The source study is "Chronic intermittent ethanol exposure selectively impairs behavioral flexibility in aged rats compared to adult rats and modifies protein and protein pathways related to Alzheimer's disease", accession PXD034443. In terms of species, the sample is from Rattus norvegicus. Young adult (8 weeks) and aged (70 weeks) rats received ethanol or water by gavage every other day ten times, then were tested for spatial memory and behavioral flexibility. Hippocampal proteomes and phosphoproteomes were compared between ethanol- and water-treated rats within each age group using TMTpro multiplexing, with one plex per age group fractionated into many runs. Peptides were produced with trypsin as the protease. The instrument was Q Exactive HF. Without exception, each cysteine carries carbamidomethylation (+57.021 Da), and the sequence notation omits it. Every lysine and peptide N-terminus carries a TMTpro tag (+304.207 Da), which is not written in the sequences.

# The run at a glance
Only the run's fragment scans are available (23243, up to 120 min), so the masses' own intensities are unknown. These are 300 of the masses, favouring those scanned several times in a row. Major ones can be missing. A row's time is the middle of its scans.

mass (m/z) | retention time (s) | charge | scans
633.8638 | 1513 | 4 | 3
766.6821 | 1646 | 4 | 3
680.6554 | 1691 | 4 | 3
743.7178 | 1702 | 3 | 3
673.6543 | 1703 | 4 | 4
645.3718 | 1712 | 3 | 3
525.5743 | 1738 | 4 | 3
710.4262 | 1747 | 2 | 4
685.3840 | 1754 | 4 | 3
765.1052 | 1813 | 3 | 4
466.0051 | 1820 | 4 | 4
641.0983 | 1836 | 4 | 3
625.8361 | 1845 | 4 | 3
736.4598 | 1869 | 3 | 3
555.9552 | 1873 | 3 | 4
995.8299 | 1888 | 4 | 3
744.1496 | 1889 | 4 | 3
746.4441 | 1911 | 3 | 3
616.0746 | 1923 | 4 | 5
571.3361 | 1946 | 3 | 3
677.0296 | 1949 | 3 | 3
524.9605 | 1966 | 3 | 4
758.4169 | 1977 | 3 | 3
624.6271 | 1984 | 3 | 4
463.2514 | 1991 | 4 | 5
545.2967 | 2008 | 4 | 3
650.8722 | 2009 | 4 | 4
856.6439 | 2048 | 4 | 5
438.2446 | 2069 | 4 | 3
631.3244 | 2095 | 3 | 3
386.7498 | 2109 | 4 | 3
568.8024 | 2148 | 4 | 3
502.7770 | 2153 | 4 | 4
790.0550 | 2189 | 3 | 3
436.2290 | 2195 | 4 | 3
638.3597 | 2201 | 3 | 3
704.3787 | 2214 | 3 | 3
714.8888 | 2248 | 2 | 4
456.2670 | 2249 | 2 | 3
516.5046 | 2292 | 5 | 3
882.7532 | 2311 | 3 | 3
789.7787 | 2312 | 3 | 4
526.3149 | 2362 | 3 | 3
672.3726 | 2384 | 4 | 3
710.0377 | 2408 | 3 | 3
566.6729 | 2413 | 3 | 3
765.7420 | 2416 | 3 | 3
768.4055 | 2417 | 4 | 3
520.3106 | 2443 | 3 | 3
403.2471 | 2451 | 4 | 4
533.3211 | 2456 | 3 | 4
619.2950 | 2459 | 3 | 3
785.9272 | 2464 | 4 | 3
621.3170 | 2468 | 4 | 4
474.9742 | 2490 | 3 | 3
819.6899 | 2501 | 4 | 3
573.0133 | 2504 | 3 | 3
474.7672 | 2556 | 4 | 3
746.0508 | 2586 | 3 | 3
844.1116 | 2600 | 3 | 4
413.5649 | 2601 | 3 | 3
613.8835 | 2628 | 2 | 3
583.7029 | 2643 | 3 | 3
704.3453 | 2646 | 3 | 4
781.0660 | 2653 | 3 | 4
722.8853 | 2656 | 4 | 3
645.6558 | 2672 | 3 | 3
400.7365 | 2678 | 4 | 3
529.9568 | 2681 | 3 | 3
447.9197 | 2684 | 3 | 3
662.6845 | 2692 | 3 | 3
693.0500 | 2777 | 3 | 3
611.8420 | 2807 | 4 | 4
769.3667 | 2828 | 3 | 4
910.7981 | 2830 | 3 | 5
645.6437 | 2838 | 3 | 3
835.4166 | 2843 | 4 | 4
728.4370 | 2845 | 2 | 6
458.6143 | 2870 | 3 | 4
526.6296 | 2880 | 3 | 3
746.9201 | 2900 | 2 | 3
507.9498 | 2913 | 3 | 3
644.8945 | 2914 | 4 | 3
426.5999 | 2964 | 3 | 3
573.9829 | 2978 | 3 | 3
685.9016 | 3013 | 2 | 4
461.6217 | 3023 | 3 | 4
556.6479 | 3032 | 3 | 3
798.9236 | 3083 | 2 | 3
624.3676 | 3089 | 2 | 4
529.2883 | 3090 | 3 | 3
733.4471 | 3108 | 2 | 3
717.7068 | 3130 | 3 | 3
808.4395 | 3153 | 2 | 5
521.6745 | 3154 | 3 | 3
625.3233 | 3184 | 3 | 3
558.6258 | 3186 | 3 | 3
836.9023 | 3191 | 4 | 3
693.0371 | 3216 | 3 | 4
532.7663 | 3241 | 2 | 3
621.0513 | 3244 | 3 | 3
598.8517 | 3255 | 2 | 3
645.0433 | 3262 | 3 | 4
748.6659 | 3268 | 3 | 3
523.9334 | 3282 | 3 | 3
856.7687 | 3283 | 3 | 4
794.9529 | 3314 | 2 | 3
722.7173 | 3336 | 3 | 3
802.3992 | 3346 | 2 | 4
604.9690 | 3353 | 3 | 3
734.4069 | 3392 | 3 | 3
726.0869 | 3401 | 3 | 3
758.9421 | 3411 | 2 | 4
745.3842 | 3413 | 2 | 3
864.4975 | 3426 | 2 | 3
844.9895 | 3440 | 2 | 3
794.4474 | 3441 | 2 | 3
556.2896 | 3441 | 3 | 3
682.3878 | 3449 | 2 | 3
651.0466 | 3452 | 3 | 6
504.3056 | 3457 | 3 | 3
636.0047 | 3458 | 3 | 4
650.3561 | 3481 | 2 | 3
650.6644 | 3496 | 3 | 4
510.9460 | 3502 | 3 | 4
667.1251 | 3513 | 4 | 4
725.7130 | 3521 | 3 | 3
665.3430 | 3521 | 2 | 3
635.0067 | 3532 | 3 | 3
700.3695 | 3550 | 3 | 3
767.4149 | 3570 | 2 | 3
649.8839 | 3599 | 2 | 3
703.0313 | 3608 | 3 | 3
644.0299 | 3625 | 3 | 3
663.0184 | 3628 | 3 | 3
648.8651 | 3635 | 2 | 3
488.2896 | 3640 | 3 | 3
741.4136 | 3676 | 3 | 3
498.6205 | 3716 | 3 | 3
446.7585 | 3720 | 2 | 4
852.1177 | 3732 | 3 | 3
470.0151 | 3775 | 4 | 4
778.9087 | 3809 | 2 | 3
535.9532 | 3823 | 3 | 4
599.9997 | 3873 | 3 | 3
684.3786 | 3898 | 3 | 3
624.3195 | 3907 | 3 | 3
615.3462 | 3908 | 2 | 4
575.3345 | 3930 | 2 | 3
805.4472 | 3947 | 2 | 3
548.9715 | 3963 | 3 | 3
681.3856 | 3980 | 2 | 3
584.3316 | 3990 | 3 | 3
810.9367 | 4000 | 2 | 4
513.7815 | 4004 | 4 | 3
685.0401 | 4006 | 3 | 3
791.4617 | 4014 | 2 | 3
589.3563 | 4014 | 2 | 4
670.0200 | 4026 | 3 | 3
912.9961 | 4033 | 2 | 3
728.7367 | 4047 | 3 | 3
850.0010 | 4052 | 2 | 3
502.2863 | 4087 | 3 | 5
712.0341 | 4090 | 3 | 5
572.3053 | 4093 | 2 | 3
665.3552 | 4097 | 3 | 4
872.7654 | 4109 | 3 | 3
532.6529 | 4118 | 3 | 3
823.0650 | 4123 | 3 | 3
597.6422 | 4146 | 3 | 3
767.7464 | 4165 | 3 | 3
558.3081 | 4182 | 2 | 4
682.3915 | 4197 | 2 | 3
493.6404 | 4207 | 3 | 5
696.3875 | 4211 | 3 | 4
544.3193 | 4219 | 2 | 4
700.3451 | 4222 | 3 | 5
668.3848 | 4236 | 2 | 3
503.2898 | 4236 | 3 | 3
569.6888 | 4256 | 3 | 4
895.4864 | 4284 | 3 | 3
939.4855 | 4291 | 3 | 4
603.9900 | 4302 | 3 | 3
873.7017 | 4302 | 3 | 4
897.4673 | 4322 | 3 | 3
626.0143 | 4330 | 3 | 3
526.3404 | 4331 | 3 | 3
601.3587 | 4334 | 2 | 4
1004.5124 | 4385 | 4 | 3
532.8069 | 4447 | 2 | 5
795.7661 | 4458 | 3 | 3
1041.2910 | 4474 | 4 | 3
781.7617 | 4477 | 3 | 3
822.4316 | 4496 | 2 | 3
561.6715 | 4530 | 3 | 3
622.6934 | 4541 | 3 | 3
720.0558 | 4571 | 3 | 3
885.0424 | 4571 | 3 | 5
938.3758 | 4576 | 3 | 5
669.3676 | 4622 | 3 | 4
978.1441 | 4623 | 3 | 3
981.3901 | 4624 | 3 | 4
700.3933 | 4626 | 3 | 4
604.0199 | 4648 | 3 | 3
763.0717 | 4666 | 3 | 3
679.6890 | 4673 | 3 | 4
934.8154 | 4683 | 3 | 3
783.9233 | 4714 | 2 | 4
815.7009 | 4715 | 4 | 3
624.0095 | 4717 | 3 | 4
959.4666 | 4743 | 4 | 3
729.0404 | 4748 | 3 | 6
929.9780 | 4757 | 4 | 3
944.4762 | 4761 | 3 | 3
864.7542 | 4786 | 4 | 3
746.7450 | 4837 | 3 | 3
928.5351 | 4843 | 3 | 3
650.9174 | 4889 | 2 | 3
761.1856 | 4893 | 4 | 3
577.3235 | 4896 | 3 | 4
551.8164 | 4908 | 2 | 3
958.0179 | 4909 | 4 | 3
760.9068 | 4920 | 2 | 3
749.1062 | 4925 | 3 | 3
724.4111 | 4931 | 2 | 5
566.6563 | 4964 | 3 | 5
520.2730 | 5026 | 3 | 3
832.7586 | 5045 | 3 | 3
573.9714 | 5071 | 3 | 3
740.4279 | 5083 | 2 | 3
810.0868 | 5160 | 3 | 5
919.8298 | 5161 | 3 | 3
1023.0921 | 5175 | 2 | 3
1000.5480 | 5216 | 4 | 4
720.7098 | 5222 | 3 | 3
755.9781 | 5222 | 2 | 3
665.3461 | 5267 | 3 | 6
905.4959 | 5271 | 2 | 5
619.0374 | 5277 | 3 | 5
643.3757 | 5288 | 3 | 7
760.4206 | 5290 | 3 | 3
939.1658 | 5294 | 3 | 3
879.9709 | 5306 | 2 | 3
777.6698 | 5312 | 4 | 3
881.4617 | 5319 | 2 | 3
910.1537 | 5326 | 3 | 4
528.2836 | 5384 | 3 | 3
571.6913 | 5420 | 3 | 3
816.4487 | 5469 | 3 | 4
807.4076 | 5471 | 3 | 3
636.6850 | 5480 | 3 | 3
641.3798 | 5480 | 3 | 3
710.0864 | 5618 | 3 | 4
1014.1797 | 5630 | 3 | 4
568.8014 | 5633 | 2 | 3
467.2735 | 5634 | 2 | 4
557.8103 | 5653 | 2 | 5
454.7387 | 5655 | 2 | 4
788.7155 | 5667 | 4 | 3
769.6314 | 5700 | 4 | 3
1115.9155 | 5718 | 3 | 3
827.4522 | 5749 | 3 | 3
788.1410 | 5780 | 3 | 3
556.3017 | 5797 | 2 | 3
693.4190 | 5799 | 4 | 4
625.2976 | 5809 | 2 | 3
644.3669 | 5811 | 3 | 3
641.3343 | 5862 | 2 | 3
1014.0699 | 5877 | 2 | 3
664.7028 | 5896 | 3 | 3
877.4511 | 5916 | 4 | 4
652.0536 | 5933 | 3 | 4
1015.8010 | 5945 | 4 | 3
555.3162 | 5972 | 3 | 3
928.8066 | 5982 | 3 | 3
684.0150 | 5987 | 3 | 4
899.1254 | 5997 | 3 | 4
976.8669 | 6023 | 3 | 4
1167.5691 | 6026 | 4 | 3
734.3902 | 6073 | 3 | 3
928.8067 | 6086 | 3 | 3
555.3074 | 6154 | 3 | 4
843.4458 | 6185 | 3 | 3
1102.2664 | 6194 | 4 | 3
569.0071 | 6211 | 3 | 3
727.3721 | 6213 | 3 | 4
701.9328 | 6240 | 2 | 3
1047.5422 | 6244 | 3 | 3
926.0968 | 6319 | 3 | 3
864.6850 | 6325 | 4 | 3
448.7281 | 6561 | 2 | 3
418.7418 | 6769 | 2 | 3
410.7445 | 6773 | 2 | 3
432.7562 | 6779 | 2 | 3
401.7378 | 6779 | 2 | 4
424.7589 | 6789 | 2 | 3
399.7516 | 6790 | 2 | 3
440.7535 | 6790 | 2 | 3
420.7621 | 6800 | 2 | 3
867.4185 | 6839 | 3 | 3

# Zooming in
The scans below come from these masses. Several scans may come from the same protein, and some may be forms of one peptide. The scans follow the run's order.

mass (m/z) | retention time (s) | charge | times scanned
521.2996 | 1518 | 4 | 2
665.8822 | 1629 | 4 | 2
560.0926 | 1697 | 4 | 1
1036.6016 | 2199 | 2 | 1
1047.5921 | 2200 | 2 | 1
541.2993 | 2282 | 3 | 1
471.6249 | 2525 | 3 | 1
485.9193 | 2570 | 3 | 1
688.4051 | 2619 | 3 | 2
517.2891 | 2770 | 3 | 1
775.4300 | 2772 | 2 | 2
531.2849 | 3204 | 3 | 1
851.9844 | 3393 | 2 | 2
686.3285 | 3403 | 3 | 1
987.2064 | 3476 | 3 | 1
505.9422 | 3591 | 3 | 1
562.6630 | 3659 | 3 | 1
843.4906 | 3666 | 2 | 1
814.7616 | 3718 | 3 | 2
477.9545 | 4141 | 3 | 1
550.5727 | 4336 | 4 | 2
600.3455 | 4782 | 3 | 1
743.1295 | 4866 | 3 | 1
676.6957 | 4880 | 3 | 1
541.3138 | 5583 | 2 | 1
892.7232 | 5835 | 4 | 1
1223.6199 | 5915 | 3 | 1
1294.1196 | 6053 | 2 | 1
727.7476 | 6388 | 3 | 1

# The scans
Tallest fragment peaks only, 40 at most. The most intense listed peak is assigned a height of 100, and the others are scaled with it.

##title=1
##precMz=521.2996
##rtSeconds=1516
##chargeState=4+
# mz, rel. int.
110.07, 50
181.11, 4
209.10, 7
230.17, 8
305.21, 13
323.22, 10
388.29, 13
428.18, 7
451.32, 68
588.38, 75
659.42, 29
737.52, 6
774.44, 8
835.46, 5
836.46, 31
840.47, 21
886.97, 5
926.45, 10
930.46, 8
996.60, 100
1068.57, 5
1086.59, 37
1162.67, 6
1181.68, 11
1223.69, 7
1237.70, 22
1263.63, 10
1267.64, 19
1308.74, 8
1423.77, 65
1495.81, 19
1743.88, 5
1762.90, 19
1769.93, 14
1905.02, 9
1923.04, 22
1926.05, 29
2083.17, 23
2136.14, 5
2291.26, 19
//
Assigned peaks: 996.60 = b4 | 588.38 = y2 | 451.32 = y1 | 1423.77 = b9 | 110.07 = H immonium | 1086.59 = y8 | 659.42 = y3 | 1237.70 = b7 | 305.21 = tag ion | 1308.74 = b8 | 774.44 = y4 | 209.10 = AH internal | 428.18 = PSGAD internal | 1162.67 = b6-H2O | 737.52 = b1 | 1068.57 = y8-H2O | 181.11 = AH-CO internal
Assignment: KGSDPSGADAHK
Assignment confidence: 0.99

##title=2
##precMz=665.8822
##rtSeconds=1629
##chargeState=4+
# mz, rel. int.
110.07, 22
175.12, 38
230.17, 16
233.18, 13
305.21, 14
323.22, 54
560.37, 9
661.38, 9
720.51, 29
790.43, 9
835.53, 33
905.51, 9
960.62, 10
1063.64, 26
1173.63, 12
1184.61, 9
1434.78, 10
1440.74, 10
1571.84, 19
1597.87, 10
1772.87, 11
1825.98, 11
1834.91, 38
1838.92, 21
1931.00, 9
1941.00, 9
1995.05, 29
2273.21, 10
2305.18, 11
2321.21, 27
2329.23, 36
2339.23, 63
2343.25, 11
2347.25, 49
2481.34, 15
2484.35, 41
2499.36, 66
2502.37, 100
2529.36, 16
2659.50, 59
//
Assigned peaks: 175.12 = y1 | 835.53 = y4 | 720.51 = y3 | 1063.64 = y6 | 110.07 = H immonium | 1571.84 = y10 | 305.21 = tag ion | 1825.98 = b10 | 1597.87 = b8 | 1434.78 = y9 | 960.62 = a3 | 790.43 = b8-H2O++ | 1941.00 = b11 | 661.38 = prec-H2O++++
Assignment: KNHTHQQDIDDLKR
Assignment confidence: 0.45
Alternative assignments: KNHTHQQDLDDLKR [0.45]

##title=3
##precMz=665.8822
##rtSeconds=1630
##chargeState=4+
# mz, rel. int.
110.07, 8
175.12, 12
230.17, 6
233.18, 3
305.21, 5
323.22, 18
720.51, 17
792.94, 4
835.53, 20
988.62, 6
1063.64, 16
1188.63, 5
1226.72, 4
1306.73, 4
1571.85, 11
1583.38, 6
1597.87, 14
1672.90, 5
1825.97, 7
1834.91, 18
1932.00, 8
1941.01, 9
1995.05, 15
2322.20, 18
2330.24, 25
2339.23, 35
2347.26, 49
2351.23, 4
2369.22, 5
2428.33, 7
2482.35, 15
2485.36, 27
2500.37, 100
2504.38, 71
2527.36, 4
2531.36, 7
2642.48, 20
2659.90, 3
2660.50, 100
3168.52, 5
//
Assigned peaks: 2660.50 = prec | 835.53 = y4 | 720.51 = y3 | 1063.64 = y6 | 1597.87 = b8 | 175.12 = y1 | 1571.85 = y10 | 1941.01 = b11 | 110.07 = H immonium | 1825.97 = b10 | 988.62 = b3 | 305.21 = tag ion | 1672.90 = y11 | 1226.72 = b5 | 1306.73 = y8
Assignment: KNHTHQQDIDDLKR
Assignment confidence: 0.50
Alternative assignments: KNHTHQQDLDDLKR [0.50]

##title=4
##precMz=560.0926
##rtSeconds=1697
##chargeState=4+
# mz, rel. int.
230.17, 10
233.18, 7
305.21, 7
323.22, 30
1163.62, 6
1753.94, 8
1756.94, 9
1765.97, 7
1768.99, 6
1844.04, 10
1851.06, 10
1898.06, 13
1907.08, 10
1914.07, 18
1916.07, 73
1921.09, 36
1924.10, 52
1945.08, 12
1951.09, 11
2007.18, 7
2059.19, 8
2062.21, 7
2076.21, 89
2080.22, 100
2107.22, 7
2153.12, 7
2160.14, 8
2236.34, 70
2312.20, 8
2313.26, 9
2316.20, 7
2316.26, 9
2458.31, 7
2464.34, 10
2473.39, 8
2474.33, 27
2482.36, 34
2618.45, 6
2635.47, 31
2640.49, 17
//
Assigned peaks: 305.21 = tag ion
Assignment: KEKEEETK
Assignment confidence: 0.60

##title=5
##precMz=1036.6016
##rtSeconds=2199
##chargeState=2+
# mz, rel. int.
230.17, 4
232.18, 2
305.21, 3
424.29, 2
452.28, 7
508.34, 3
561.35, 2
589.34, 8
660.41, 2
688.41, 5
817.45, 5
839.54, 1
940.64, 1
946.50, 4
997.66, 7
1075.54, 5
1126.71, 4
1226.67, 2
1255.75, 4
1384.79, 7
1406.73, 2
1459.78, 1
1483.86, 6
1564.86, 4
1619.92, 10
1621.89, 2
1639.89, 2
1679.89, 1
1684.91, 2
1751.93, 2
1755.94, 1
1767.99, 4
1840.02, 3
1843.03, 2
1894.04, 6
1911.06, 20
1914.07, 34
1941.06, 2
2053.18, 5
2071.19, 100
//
Assigned peaks: 589.34 = b2 | 1384.79 = y7 | 452.28 = b1 | 997.66 = y4 | 1483.86 = y8 | 688.41 = b3 | 1075.54 = b6 | 817.45 = b4 | 1564.86 = b8 | 1255.75 = y6 | 1126.71 = y5 | 946.50 = b5 | 508.34 = y2 | 305.21 = tag ion | 424.29 = a1 | 561.35 = a2 | 660.41 = a3 | 1621.89 = b9 | 940.64 = y3
Assignment: FHVEEEGKGK
Assignment confidence: 0.99

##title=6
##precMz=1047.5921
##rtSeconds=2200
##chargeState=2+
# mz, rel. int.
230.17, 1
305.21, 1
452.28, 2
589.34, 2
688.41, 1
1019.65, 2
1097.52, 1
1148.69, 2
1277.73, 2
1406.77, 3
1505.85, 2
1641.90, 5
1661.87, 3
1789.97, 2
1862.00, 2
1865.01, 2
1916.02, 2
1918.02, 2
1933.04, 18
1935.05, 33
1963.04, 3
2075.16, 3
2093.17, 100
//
Assigned peaks: 1406.77 = y7 | 452.28 = b1 | 1505.85 = y8 | 589.34 = b2 | 1277.73 = y6 | 1148.69 = y5 | 1097.52 = b6 | 688.41 = b3 | 305.21 = tag ion
Assignment: FHVEEEGKGK + a sodium ion in place of a proton (+21.982 Da) (site open)
Assignment confidence: 0.40

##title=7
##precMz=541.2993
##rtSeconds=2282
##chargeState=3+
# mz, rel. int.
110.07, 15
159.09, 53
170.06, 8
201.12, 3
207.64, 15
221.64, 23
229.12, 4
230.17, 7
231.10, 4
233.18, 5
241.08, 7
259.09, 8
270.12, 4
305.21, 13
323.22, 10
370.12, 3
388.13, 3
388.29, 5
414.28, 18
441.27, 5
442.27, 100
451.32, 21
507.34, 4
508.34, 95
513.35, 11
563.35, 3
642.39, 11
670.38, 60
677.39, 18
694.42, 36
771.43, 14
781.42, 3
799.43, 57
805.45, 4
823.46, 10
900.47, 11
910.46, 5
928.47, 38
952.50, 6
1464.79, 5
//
Assigned peaks: 442.27 = b1 | 508.34 = y2 | 670.38 = b3 | 799.43 = b4 | 159.09 = W immonium | 928.47 = b5 | 694.42 = y3 | 221.64 = b1++ | 451.32 = y1 | 677.39 = y3-NH3 | 414.28 = a1 | 110.07 = H immonium | 771.43 = a4 | 305.21 = tag ion | 900.47 = a5 | 642.39 = a3 | 513.35 = a2 | 823.46 = y4 | 259.09 = EE internal | 241.08 = EE-H2O internal | 952.50 = y5 | 910.46 = b5-H2O | 231.10 = EE-CO internal | 229.12 = VE internal | 805.45 = y4-H2O | 388.13 = EEE internal | 201.12 = VE-CO internal | 781.42 = b4-H2O | 370.12 = EEE-H2O internal
Assignment: HVEEEWGK
Assignment confidence: 0.99

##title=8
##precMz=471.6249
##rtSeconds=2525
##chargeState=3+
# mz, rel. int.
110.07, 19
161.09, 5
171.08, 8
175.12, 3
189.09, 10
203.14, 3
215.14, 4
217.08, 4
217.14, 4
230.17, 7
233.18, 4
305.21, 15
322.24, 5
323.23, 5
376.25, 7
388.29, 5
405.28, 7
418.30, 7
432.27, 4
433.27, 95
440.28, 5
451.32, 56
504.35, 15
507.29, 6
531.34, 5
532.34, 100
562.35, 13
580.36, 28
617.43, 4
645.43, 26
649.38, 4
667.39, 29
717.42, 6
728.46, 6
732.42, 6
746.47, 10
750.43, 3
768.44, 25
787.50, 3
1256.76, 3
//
Assigned peaks: 532.34 = b2 | 433.27 = b1 | 451.32 = y1 | 667.39 = y3 | 580.36 = y2 | 645.43 = b3 | 768.44 = y4 | 504.35 = a2 | 305.21 = tag ion | 562.35 = y2-H2O | 189.09 = TS internal | 746.47 = b4 | 171.08 = TS-H2O internal | 405.28 = a1 | 728.46 = b4-H2O | 161.09 = TS-CO internal | 215.14 = LT internal | 217.08 = SE internal | 617.43 = a3 | 649.38 = y3-H2O | 750.43 = y4-H2O
Assignment: QVLTSEK
Assignment confidence: 0.99

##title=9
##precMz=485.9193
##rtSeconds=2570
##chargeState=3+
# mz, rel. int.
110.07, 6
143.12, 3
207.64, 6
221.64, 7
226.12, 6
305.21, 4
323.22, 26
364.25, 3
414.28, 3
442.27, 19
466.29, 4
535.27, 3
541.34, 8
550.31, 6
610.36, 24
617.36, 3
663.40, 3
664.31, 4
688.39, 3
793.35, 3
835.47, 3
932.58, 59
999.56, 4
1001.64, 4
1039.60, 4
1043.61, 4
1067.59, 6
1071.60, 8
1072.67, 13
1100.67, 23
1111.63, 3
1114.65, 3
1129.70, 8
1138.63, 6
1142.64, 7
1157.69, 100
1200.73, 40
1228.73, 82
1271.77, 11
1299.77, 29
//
Assigned peaks: 550.31 = b3 | 664.31 = y5 | 305.21 = tag ion | 535.27 = y4 | 793.35 = y6 | 663.40 = b4
Assignment: TGSLEEMTQR
Assignment confidence: 0.90

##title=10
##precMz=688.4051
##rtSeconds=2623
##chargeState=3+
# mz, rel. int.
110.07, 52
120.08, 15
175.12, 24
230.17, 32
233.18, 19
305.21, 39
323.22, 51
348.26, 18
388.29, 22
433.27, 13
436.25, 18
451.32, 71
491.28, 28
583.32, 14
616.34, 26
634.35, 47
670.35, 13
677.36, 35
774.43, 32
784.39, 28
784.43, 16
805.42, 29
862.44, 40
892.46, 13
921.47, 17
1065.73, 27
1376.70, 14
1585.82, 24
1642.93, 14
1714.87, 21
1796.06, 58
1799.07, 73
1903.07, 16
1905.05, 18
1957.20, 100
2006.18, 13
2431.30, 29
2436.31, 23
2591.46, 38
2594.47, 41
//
Assigned peaks: 451.32 = y1 | 110.07 = H immonium | 305.21 = tag ion | 616.34 = b7++
Assignment: EDYLHLRRQPK
Assignment confidence: 0.40

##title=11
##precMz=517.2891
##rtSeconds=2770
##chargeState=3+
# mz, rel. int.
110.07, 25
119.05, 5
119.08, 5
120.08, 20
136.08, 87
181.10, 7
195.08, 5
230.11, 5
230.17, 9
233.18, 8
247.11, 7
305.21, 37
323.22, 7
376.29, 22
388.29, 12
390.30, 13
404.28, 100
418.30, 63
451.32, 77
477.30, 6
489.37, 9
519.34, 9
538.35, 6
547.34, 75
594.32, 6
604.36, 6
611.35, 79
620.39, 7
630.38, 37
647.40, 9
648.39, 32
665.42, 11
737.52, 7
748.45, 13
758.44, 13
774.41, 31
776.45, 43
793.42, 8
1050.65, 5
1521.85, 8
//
Assigned peaks: 136.08 = Y immonium | 611.35 = y2 | 451.32 = y1 | 547.34 = b2 | 418.30 = b1 | 776.45 = b4 | 630.38 = b3-H2O | 305.21 = tag ion | 648.39 = b3 | 774.41 = y3 | 758.44 = b4-H2O | 390.30 = a1 | 748.45 = a4 | 519.34 = a2 | 620.39 = a3 | 594.32 = y2-NH3 | 230.11 = TQ internal
Assignment: LETQYCK
Assignment confidence: 0.99

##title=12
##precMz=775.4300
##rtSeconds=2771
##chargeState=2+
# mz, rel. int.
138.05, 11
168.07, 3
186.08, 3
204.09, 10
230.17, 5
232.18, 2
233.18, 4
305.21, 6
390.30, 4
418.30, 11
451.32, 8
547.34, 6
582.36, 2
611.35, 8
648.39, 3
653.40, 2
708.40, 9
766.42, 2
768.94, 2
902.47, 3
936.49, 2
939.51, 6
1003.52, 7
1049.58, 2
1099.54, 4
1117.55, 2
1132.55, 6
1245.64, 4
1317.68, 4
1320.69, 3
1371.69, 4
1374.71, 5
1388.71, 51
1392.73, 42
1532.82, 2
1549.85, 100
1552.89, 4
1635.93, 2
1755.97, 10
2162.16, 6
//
Same neutral mass as scan 11, in a different charge state and at about the same time. The peaks in common include scan 11's b1, b2, b3, y1 and y2.
Assigned peaks: 1549.85 = prec | 418.30 = b1 | 451.32 = y1 | 611.35 = y2 | 1003.52 = y5 | 547.34 = b2 | 305.21 = tag ion | 939.51 = b5 | 390.30 = a1 | 1099.54 = b6 | 648.39 = b3 | 902.47 = y4 | 766.42 = prec-H2O++
Assignment: LETQYCK
Assignment confidence: 0.99

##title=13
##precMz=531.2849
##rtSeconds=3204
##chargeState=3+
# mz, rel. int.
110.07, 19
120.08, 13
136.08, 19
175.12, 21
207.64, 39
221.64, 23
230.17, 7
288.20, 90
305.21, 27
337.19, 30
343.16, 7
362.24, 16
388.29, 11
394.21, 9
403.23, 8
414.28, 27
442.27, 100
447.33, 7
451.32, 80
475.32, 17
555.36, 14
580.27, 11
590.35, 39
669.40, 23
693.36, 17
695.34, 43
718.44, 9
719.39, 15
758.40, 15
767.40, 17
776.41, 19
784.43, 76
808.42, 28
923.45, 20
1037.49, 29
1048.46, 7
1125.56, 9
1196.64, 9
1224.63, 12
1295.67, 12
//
Assigned peaks: 442.27 = b1 | 288.20 = y2 | 784.43 = b4 | 695.34 = y5 | 1037.49 = y8 | 808.42 = y6 | 305.21 = tag ion | 414.28 = a1 | 221.64 = b1++ | 669.40 = b3 | 175.12 = y1 | 923.45 = y7 | 110.07 = H immonium | 136.08 = Y immonium | 767.40 = b4-NH3 | 555.36 = b2 | 403.23 = y3 | 343.16 = IND internal
Assignment: HINDLYEDLR
Assignment confidence: 0.99

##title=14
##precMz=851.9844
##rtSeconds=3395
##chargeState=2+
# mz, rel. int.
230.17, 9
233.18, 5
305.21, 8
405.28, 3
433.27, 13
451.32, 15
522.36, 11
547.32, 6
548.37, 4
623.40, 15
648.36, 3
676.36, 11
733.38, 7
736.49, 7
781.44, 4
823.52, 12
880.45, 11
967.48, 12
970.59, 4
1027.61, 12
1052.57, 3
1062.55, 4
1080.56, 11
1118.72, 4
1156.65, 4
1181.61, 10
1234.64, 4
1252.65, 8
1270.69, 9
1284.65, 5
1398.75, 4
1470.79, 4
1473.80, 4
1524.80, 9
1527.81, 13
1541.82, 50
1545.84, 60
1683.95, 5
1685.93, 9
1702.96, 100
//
Assigned peaks: 1702.96 = prec | 623.40 = y3 | 451.32 = y1 | 433.27 = b1 | 823.52 = y5 | 967.48 = b6 | 1027.61 = y7 | 880.45 = b5 | 676.36 = b3 | 522.36 = y2 | 1080.56 = b7 | 1181.61 = b8 | 1270.69 = y9 | 305.21 = tag ion | 1252.65 = b9 | 733.38 = b4 | 736.49 = y4 | 547.32 = b2 | 1156.65 = y8 | 1234.64 = b9-H2O | 1062.55 = b7-H2O | 970.59 = y6 | 648.36 = a3 | 405.28 = a1 | 1052.57 = a7
Assignment: QNEGFSLTAK
Assignment confidence: 0.99

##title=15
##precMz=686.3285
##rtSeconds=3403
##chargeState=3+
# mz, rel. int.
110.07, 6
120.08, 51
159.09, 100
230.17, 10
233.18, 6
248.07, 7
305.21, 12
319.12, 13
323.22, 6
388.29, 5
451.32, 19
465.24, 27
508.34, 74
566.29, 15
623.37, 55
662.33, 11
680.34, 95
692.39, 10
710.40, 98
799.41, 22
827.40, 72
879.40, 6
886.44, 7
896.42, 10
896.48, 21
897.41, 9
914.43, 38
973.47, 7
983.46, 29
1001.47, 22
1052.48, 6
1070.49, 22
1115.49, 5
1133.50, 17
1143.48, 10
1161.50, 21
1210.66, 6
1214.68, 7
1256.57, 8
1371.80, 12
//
Assigned peaks: 159.09 = W immonium | 710.40 = y4 | 680.34 = b3 | 508.34 = y2 | 827.40 = b4 | 623.37 = y3 | 120.08 = F immonium | 914.43 = b5 | 983.46 = b6-H2O | 465.24 = b1 | 799.41 = a4 | 1001.47 = b6 | 1161.50 = b7 | 896.48 = y5 | 451.32 = y1 | 1133.50 = a7 | 566.29 = b2 | 305.21 = tag ion | 662.33 = b3-H2O | 692.39 = y4-H2O | 896.42 = b5-H2O | 897.41 = b5-NH3 | 973.47 = a6 | 248.07 = SC internal | 886.44 = a5
Assignment: CTNFSSCWSDGK
Assignment confidence: 0.99

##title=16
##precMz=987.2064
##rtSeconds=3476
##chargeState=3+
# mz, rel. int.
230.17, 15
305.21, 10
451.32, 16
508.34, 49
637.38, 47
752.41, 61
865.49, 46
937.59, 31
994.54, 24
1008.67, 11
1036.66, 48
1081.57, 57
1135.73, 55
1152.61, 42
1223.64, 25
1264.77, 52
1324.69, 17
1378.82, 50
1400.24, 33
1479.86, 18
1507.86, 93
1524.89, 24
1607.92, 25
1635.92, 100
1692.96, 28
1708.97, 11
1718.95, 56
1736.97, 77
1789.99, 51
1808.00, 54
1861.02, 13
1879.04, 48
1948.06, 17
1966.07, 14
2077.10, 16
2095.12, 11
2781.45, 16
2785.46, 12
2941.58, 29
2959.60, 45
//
Assigned peaks: 1635.92 = b9 | 1507.86 = b8 | 1736.97 = b10 | 752.41 = y4 | 1081.57 = y7 | 1718.95 = b10-H2O | 1135.73 = b5 | 1808.00 = b11 | 1264.77 = b6 | 1789.99 = b11-H2O | 1378.82 = b7 | 508.34 = y2 | 1879.04 = b12 | 1036.66 = b4 | 637.38 = y3 | 865.49 = y5 | 2959.60 = prec | 1152.61 = y8 | 937.59 = b3 | 1607.92 = a9 | 1223.64 = y9 | 994.54 = y6 | 1479.86 = a8 | 1324.69 = y10 | 1948.06 = b13-H2O | 451.32 = y1 | 2077.10 = b14-H2O | 1966.07 = b13 | 1861.02 = b12-H2O | 1008.67 = a4 | 1708.97 = a10 | 2095.12 = b14 | 305.21 = tag ion
Assignment: AKEVVENEQTAASELDEGK
Assignment confidence: 0.99

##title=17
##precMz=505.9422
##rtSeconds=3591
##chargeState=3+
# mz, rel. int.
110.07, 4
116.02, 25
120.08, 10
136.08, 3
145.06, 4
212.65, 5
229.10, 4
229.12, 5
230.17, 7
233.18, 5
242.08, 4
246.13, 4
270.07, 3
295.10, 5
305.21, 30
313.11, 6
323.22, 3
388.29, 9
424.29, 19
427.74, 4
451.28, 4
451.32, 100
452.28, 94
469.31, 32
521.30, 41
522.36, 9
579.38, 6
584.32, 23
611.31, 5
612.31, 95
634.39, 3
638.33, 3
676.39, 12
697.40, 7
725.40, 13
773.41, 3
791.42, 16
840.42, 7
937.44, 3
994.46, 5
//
Assigned peaks: 451.32 = y1 | 612.31 = b2 | 452.28 = b1 | 305.21 = tag ion | 584.32 = a2 | 424.29 = a1 | 791.42 = y5 | 725.40 = b3 | 676.39 = y4 | 120.08 = F immonium | 522.36 = y2 | 697.40 = a3 | 840.42 = b4 | 579.38 = y3 | 229.12 = LD internal | 994.46 = b6 | 937.44 = b5 | 270.07 = DN[-17.0265]G internal | 773.41 = y5-H2O
Assignment: FCLDN[-17.0265]GAK
Assignment confidence: 0.90

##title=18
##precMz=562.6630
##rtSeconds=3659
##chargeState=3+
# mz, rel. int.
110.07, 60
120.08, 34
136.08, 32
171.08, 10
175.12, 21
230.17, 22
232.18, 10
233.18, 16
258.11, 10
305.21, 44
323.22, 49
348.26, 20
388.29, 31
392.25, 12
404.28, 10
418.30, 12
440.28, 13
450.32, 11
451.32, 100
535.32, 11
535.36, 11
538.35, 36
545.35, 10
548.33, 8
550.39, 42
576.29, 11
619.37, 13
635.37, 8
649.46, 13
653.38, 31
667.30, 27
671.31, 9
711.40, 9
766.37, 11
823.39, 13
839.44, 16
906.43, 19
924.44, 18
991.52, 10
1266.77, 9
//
Assigned peaks: 451.32 = y1 | 305.21 = tag ion | 550.39 = y2 | 667.30 = b3 | 906.43 = b6-H2O | 924.44 = b6 | 823.39 = b5 | 649.46 = y3 | 392.25 = a1 | 766.37 = b4
Assignment: DSCVGTLVVK
Assignment confidence: 0.98

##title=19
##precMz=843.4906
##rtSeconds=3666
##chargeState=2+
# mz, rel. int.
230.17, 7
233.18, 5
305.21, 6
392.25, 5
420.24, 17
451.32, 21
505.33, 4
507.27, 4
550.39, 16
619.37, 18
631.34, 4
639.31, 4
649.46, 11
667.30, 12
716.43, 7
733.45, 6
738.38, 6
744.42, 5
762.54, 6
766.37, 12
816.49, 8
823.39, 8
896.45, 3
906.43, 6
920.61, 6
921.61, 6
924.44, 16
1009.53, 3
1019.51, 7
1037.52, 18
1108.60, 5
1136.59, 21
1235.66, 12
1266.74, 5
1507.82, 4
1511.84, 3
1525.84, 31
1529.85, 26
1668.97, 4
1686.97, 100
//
The same neutral mass as scan 18, at another charge and at about the same time. The peaks in common include that scan's b3, b4, b5, b6, y1, y2 and y3.
Assigned peaks: 451.32 = y1 | 1136.59 = b8 | 1037.52 = b7 | 420.24 = b1 | 550.39 = y2 | 924.44 = b6 | 766.37 = b4 | 667.30 = b3 | 1235.66 = b9 | 649.46 = y3 | 823.39 = b5 | 1019.51 = b7-H2O | 921.61 = y6 M+1 | 762.54 = y4 | 738.38 = a4 | 906.43 = b6-H2O | 305.21 = tag ion | 920.61 = y6 | 1266.74 = y9 | 392.25 = a1 | 1108.60 = a8 | 639.31 = a3 | 507.27 = b2 | 1009.53 = a7 | 896.45 = a6
Assignment: DSCVGTLVVK
Assignment confidence: 0.99

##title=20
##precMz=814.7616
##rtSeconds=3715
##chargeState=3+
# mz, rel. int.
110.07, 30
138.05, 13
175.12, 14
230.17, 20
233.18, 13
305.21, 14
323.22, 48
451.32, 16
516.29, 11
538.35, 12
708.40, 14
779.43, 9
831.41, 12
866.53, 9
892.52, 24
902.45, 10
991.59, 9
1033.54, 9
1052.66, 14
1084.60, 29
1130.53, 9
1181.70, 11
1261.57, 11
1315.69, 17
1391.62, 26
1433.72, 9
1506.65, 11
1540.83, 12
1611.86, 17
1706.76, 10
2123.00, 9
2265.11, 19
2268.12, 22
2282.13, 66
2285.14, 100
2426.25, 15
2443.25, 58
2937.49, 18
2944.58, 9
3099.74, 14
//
Assigned peaks: 1611.86 = b9 | 1052.66 = b4 | 305.21 = tag ion | 175.12 = y1 | 831.41 = y6 | 1540.83 = b8 | 1181.70 = b5 | 1261.57 = y10 | 516.29 = y4 | 902.45 = y7 | 1130.53 = y9
Assignment: KSIDEMNNAWENLNR
Assignment confidence: 0.99

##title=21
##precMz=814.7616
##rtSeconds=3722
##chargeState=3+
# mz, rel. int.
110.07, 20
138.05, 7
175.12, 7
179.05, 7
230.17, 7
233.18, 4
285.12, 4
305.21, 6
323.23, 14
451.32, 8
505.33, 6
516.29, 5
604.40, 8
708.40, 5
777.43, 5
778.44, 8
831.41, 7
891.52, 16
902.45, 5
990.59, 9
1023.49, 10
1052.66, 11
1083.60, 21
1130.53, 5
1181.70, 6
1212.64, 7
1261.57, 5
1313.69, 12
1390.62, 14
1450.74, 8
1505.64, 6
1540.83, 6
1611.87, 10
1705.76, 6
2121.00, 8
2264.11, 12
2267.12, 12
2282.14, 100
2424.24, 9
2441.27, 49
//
The same precursor as scan 20 and at about the same time. Shared peaks include that scan's b8, b9, y1, y4, y6, y7, y9 and y10.
Assigned peaks: 1390.62 = y11 | 1052.66 = b4 | 1611.87 = b9 | 175.12 = y1 | 831.41 = y6 | 1540.83 = b8 | 305.21 = tag ion | 1505.64 = y12 | 1181.70 = b5 | 1705.76 = y14 | 1130.53 = y9 | 1261.57 = y10 | 516.29 = y4 | 902.45 = y7
Assignment: KSIDEMNNAWENLNR
Assignment confidence: 0.99

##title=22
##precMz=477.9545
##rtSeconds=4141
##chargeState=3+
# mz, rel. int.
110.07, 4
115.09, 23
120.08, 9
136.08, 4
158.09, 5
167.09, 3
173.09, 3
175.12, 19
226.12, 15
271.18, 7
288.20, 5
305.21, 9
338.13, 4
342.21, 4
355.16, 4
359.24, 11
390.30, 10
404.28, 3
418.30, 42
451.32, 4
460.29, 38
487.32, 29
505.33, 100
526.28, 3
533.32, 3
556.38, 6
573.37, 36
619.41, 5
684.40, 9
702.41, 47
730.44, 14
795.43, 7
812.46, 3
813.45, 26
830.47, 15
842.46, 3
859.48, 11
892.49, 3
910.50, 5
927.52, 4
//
Assigned peaks: 505.33 = b2 | 702.41 = y6 | 418.30 = b1 | 460.29 = y4 | 573.37 = y5 | 487.32 = b2-H2O | 813.45 = y7-NH3 | 175.12 = y1 | 830.47 = y7 | 226.12 = PQ internal | 730.44 = b4 | 859.48 = b5 | 359.24 = y3 | 390.30 = a1 | 684.40 = y6-H2O | 305.21 = tag ion | 271.18 = y2-NH3 | 910.50 = y8-NH3 | 288.20 = y2 | 158.09 = y1-NH3 | 355.16 = PQE internal | 342.21 = y3-NH3 | 927.52 = y8 | 812.46 = y7-H2O | 842.46 = b5-NH3 | 173.09 = TA internal
Assignment: LSPQELTALR
Assignment confidence: 0.99

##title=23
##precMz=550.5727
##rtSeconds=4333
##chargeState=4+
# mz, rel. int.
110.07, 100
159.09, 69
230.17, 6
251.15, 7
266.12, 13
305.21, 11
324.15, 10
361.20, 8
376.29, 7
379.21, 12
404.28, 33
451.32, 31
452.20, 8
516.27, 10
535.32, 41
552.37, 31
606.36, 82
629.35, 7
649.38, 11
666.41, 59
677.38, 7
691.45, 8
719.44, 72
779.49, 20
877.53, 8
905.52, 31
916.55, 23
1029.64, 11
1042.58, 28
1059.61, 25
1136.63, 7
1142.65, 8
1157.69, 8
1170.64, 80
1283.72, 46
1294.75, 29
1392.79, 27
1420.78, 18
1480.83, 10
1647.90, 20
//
Assigned peaks: 110.07 = H immonium | 606.36 = b3 | 1170.64 = b7 | 719.44 = b4 | 159.09 = W immonium | 666.41 = y3 | 1283.72 = b8 | 535.32 = b2 | 404.28 = b1 | 552.37 = y2 | 905.52 = b5 | 451.32 = y1 | 1294.75 = y8 | 1042.58 = b6 | 1392.79 = a9 | 916.55 = y5 | 779.49 = y4 | 1647.90 = b11 | 1420.78 = b9 | 266.12 = HQ internal | 379.21 = HQL internal | 305.21 = tag ion | 1029.64 = y6 | 649.38 = y3-NH3 | 516.27 = HQLH internal | 1480.83 = y9 | 324.15 = WH internal | 1142.65 = a7 | 452.20 = WHQ internal | 877.53 = a5 | 1157.69 = y7 | 691.45 = a4 | 251.15 = LH internal | 376.29 = a1
Assignment: VMALWHQLHINTK
Assignment confidence: 0.99

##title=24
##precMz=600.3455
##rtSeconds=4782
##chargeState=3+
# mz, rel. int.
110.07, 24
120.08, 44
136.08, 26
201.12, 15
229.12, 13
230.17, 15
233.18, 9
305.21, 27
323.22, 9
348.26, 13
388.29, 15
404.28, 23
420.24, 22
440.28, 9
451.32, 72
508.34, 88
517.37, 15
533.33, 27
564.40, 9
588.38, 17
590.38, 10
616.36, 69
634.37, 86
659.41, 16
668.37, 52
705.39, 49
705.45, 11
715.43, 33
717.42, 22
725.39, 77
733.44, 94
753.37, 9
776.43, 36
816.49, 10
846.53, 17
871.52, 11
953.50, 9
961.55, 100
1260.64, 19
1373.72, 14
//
Assigned peaks: 961.55 = b6 | 733.44 = b4 | 508.34 = y2 | 634.37 = b3 | 725.39 = y4 | 451.32 = y1 | 616.36 = b3-H2O | 668.37 = y3 | 715.43 = b4-H2O | 533.33 = b2 | 305.21 = tag ion | 420.24 = b1 | 846.53 = b5 | 201.12 = TV internal | 229.12 = LD internal | 705.45 = a4 | 953.50 = y6
Assignment: DITVLDLGCGK
Assignment confidence: 0.99

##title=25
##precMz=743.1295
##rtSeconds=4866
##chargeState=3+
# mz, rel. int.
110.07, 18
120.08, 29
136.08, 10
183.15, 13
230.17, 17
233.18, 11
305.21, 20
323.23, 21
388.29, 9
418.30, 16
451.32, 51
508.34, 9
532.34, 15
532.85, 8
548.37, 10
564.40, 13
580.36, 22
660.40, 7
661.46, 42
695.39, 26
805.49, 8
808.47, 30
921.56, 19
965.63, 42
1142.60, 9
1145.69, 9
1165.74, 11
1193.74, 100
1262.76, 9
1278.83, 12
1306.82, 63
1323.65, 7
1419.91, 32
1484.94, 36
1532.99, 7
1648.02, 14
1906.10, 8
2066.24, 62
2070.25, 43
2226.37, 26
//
Assigned peaks: 1193.74 = b5 | 1306.82 = b6 | 451.32 = y1 | 965.63 = b3 | 1419.91 = b7 | 808.47 = y4 | 695.39 = y3 | 580.36 = y2 | 305.21 = tag ion | 921.56 = y5 | 1648.02 = b9 | 1278.83 = a6 | 1165.74 = a5 | 1262.76 = y8 | 532.85 = b4++ | 1532.99 = b8
Assignment: KLDVEIILDEK
Assignment confidence: 0.95

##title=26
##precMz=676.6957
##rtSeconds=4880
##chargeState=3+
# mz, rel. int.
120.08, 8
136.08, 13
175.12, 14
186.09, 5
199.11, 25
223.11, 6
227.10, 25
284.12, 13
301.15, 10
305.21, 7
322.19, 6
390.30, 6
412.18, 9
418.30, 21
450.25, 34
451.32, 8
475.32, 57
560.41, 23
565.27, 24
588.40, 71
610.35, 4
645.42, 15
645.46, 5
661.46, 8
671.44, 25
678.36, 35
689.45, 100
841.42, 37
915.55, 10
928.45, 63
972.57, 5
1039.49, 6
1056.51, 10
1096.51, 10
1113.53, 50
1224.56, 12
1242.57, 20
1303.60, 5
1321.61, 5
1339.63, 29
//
Assigned peaks: 689.45 = b4 | 588.40 = b3 | 928.45 = y7 | 475.32 = b2 | 1113.53 = y9 | 841.42 = y6 | 678.36 = y5 | 450.25 = y3 | 1339.63 = y11 | 227.10 = PE internal | 671.44 = b4-H2O | 199.11 = TP internal | 565.27 = y4 | 560.41 = a3 | 418.30 = b1 | 1242.57 = y10 | 175.12 = y1 | 284.12 = PEG internal | 136.08 = Y immonium | 1224.56 = y10-H2O | 1056.51 = y8 | 915.55 = b6 | 1096.51 = y9-NH3 | 412.18 = PEGQ internal | 661.46 = a4 | 120.08 = F immonium | 305.21 = tag ion | 1039.49 = y8-NH3 | 390.30 = a1 | 322.19 = y2 | 1321.61 = y11-H2O | 972.57 = b7 | 186.09 = GQ internal
Assignment: LGITPEGQSYLDQFR
Assignment confidence: 0.99

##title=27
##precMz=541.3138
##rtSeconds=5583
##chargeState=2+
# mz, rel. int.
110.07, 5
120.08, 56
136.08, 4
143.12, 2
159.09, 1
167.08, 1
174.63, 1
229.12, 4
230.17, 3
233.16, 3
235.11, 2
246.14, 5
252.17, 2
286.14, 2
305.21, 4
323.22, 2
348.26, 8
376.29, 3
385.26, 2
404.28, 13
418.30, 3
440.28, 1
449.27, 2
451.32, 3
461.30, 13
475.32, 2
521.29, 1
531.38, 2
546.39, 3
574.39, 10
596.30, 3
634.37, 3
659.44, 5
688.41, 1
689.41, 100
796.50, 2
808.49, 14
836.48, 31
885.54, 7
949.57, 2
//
Assigned peaks: 689.41 = b4 | 120.08 = F immonium | 836.48 = b5 | 808.49 = a5 | 461.30 = b2 | 404.28 = b1 | 574.39 = b3 | 246.14 = y2 | 229.12 = y2-NH3 | 305.21 = tag ion | 546.39 = a3 | 376.29 = a1 | 286.14 = GID internal | 949.57 = b6
Assignment: VGIDFLN
Assignment confidence: 0.98

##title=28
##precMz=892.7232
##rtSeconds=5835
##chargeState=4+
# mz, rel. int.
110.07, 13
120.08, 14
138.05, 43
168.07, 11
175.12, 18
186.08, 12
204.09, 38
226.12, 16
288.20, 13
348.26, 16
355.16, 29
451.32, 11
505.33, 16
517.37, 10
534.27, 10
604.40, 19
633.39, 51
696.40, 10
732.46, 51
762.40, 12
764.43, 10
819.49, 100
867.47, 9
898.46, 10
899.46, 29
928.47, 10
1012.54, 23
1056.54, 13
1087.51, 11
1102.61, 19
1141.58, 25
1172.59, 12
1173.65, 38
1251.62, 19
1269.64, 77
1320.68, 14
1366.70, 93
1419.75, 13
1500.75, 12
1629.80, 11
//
Assigned peaks: 1366.70 = y13 | 1269.64 = y12 | 1173.65 = b9 | 1102.61 = b8 | 604.40 = b3 | 175.12 = y1 | 1320.68 = b10 | 1419.75 = b11 | 1172.59 = y11 | 517.37 = b2
Assignment: VISPTGNEAM[+15.9949]VPSVCLLIPPPNTEAIDVASR
Assignment confidence: 0.90

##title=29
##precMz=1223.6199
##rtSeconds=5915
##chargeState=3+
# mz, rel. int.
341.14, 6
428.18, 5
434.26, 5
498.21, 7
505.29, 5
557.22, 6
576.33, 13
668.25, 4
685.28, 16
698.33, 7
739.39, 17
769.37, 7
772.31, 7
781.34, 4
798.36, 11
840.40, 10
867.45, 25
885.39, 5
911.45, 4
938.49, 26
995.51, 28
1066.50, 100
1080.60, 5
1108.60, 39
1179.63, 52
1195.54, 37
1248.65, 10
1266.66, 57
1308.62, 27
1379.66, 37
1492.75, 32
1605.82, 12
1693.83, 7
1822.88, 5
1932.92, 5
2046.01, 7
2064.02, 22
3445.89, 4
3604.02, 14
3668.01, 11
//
Assigned peaks: 1066.50 = y9 | 1266.66 = b10 | 1179.63 = b9 | 1108.60 = b8 | 1379.66 = y12 | 1195.54 = y10 | 1492.75 = b12 | 995.51 = b7 | 1308.62 = y11 | 938.49 = b6 | 867.45 = b5 | 2064.02 = b17 | 739.39 = b4 | 685.28 = PENSEQ internal | 576.33 = b3 | 1605.82 = y14 | 1248.65 = b10-H2O | 840.40 = y7 | 1693.83 = b14 | 769.37 = y6 | 2046.01 = b17-H2O | 698.33 = y5 | 498.21 = y3 | 557.22 = PENSE internal | 341.14 = PEN internal | 434.26 = b1 | 1080.60 = a8 | 1932.92 = b16-H2O | 505.29 = b2 | 428.18 = SPEN internal | 1822.88 = b15
Assignment: EAAYQAGLASPENSEQLIIALEPEAASIYCR
Assignment confidence: 0.99

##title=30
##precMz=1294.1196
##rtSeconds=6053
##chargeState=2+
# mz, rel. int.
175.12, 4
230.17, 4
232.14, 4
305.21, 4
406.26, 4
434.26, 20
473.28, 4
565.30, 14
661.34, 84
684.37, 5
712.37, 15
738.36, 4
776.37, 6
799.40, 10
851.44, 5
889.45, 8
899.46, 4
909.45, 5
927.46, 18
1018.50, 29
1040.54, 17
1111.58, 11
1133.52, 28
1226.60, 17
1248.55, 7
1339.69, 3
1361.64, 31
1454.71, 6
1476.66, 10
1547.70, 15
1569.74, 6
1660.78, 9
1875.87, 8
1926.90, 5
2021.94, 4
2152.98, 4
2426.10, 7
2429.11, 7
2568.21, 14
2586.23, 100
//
Assigned peaks: 661.34 = y7 | 1361.64 = y13 | 1018.50 = y10 | 1133.52 = y11 | 434.26 = b1 | 927.46 = b5 | 1226.60 = b8 | 1040.54 = b6 | 1547.70 = y15 | 712.37 = b3 | 565.30 = b2 | 1111.58 = b7 | 1476.66 = y14 | 799.40 = b4 | 1660.78 = y16 | 889.45 = y9 | 1875.87 = y18 | 1248.55 = y12 | 1454.71 = b10 | 776.37 = y8 | 1569.74 = b11 | 684.37 = a3 | 1926.90 = b14 | 909.45 = b5-H2O | 899.46 = a5 | 175.12 = y1 | 473.28 = y5 | 232.14 = y2 | 406.26 = a1 | 305.21 = tag ion | 1339.69 = b9
Assignment: EMFSQLADLDDELDGMGAIGR
Assignment confidence: 0.99

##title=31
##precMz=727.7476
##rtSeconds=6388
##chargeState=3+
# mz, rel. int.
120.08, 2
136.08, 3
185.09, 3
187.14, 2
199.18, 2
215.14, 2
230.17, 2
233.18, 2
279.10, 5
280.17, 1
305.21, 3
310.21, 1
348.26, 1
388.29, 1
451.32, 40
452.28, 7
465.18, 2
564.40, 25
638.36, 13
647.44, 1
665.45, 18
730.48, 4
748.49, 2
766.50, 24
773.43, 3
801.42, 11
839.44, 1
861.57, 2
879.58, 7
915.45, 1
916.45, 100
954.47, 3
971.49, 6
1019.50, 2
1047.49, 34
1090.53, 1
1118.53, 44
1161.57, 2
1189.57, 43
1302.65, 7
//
Assigned peaks: 916.45 = b4 | 1118.53 = b6 | 1189.57 = b7 | 451.32 = y1 | 1047.49 = b5 | 564.40 = y2 | 766.50 = y4 | 665.45 = y3 | 638.36 = b2 | 801.42 = b3 | 879.58 = y5 | 1302.65 = b8 | 452.28 = b1 | 279.10 = YD internal | 136.08 = Y immonium | 773.43 = a3 | 305.21 = tag ion | 465.18 = WYD internal | 861.57 = y5-H2O | 120.08 = F immonium | 748.49 = y4-H2O | 1161.57 = a7 | 187.14 = LT-CO internal | 1019.50 = a5 | 215.14 = LT internal | 1090.53 = a6 | 647.44 = y3-H2O
Assignment: FWYDMAALLTTIK
Assignment confidence: 0.99

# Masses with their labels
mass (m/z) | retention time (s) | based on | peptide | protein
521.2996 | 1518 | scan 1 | KGSDPSGADAHK | Epb41l2
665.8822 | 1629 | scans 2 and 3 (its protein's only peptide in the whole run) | KNHTHQQDIDDLKR (I or L uncertain) | Max (rests on one peptide)
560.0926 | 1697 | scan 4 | KEKEEETK (uncertain) | Washc4, if the peptide is right
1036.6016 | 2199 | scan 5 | FHVEEEGKGK | Pgk1
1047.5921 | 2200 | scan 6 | FHVEEEGKGK plus a sodium ion in place of a proton (+21.982 Da), site not determined (only a guess) | Pgk1, if the peptide is right
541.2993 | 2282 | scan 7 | HVEEEWGK | Macf1
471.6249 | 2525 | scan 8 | QVLTSEK | C3
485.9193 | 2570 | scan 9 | TGSLEEMTQR | Macf1
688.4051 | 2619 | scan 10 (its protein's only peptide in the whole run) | EDYLHLRRQPK (only a guess) | Rhobtb2, if the peptide is right (rests on one peptide)
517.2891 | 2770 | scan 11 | LETQYCK | Macf1
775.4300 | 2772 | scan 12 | LETQYCK | Macf1
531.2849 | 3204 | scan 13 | HINDLYEDLR | Macf1
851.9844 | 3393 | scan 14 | QNEGFSLTAK | C3
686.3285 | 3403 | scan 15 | CTNFSSCWSDGK | Macf1
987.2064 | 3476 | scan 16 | AKEVVENEQTAASELDEGK | Epb41l2
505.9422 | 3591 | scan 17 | FCLDN[-17.0265]GAK | Pgk1
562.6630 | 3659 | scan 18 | DSCVGTLVVK | C3
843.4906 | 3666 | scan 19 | DSCVGTLVVK | C3
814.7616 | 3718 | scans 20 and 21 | KSIDEMNNAWENLNR | Macf1
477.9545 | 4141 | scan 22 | LSPQELTALR | Macf1
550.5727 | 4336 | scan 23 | VMALWHQLHINTK | Macf1
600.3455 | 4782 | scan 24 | DITVLDLGCGK | Rnmt
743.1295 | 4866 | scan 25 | KLDVEIILDEK | Rnmt
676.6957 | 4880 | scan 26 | LGITPEGQSYLDQFR | Washc4
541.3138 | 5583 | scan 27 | VGIDFLN | Hspa12a
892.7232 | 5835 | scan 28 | VISPTGNEAM[+15.9949]VPSVCLLIPPPNTEAIDVASR | Macf1
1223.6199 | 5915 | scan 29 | EAAYQAGLASPENSEQLIIALEPEAASIYCR | Hspa12a
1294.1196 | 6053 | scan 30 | EMFSQLADLDDELDGMGAIGR | Macf1
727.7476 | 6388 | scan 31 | FWYDMAALLTTIK | Macf1

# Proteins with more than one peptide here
- Scans 1 and 16: 2 peptides of Erythrocyte membrane protein band 4.1-like 2 (Epb41l2, A0A0G2K162). These scans cover residues 13-24 and 27-45 of its 1048 residues.
- Scans 5 and 17: 2 peptides of Phosphoglycerate kinase 1 (Pgk1, P16617). These scans cover residues 49-56 and 124-133 of its 417 residues. Scan 6 may belong here too.
- Scans 7, 9, 11, 12, 13, 15, 20, 21, 22, 23, 28, 30 and 31: 11 peptides of Microtubule-actin cross-linking factor 1 (Macf1, D3ZHV2). These scans cover residues 98-107, 216-227, 400-407, 661-667, 905-935, 943-955, 1624-1633, 2940-2949, 3068-3088, 4051-4063 and 4127-4141 of its 5430 residues.
- Scans 8, 14, 18 and 19: 3 peptides of Complement C3 (C3, P01026). These scans cover residues 68-74, 556-565 and 1326-1335 of its 1663 residues.
- Scans 24 and 25: 2 peptides of mRNA cap guanine-N(7) methyltransferase (Rnmt, Q5U2U7). These scans cover residues 64-74 and 183-193 of its 461 residues.
- Scans 27 and 29: 2 peptides of Heat shock 70 kDa protein 12A (Hspa12a, A0A8I6A691). These scans cover residues 233-263 and 684-690 of its 691 residues.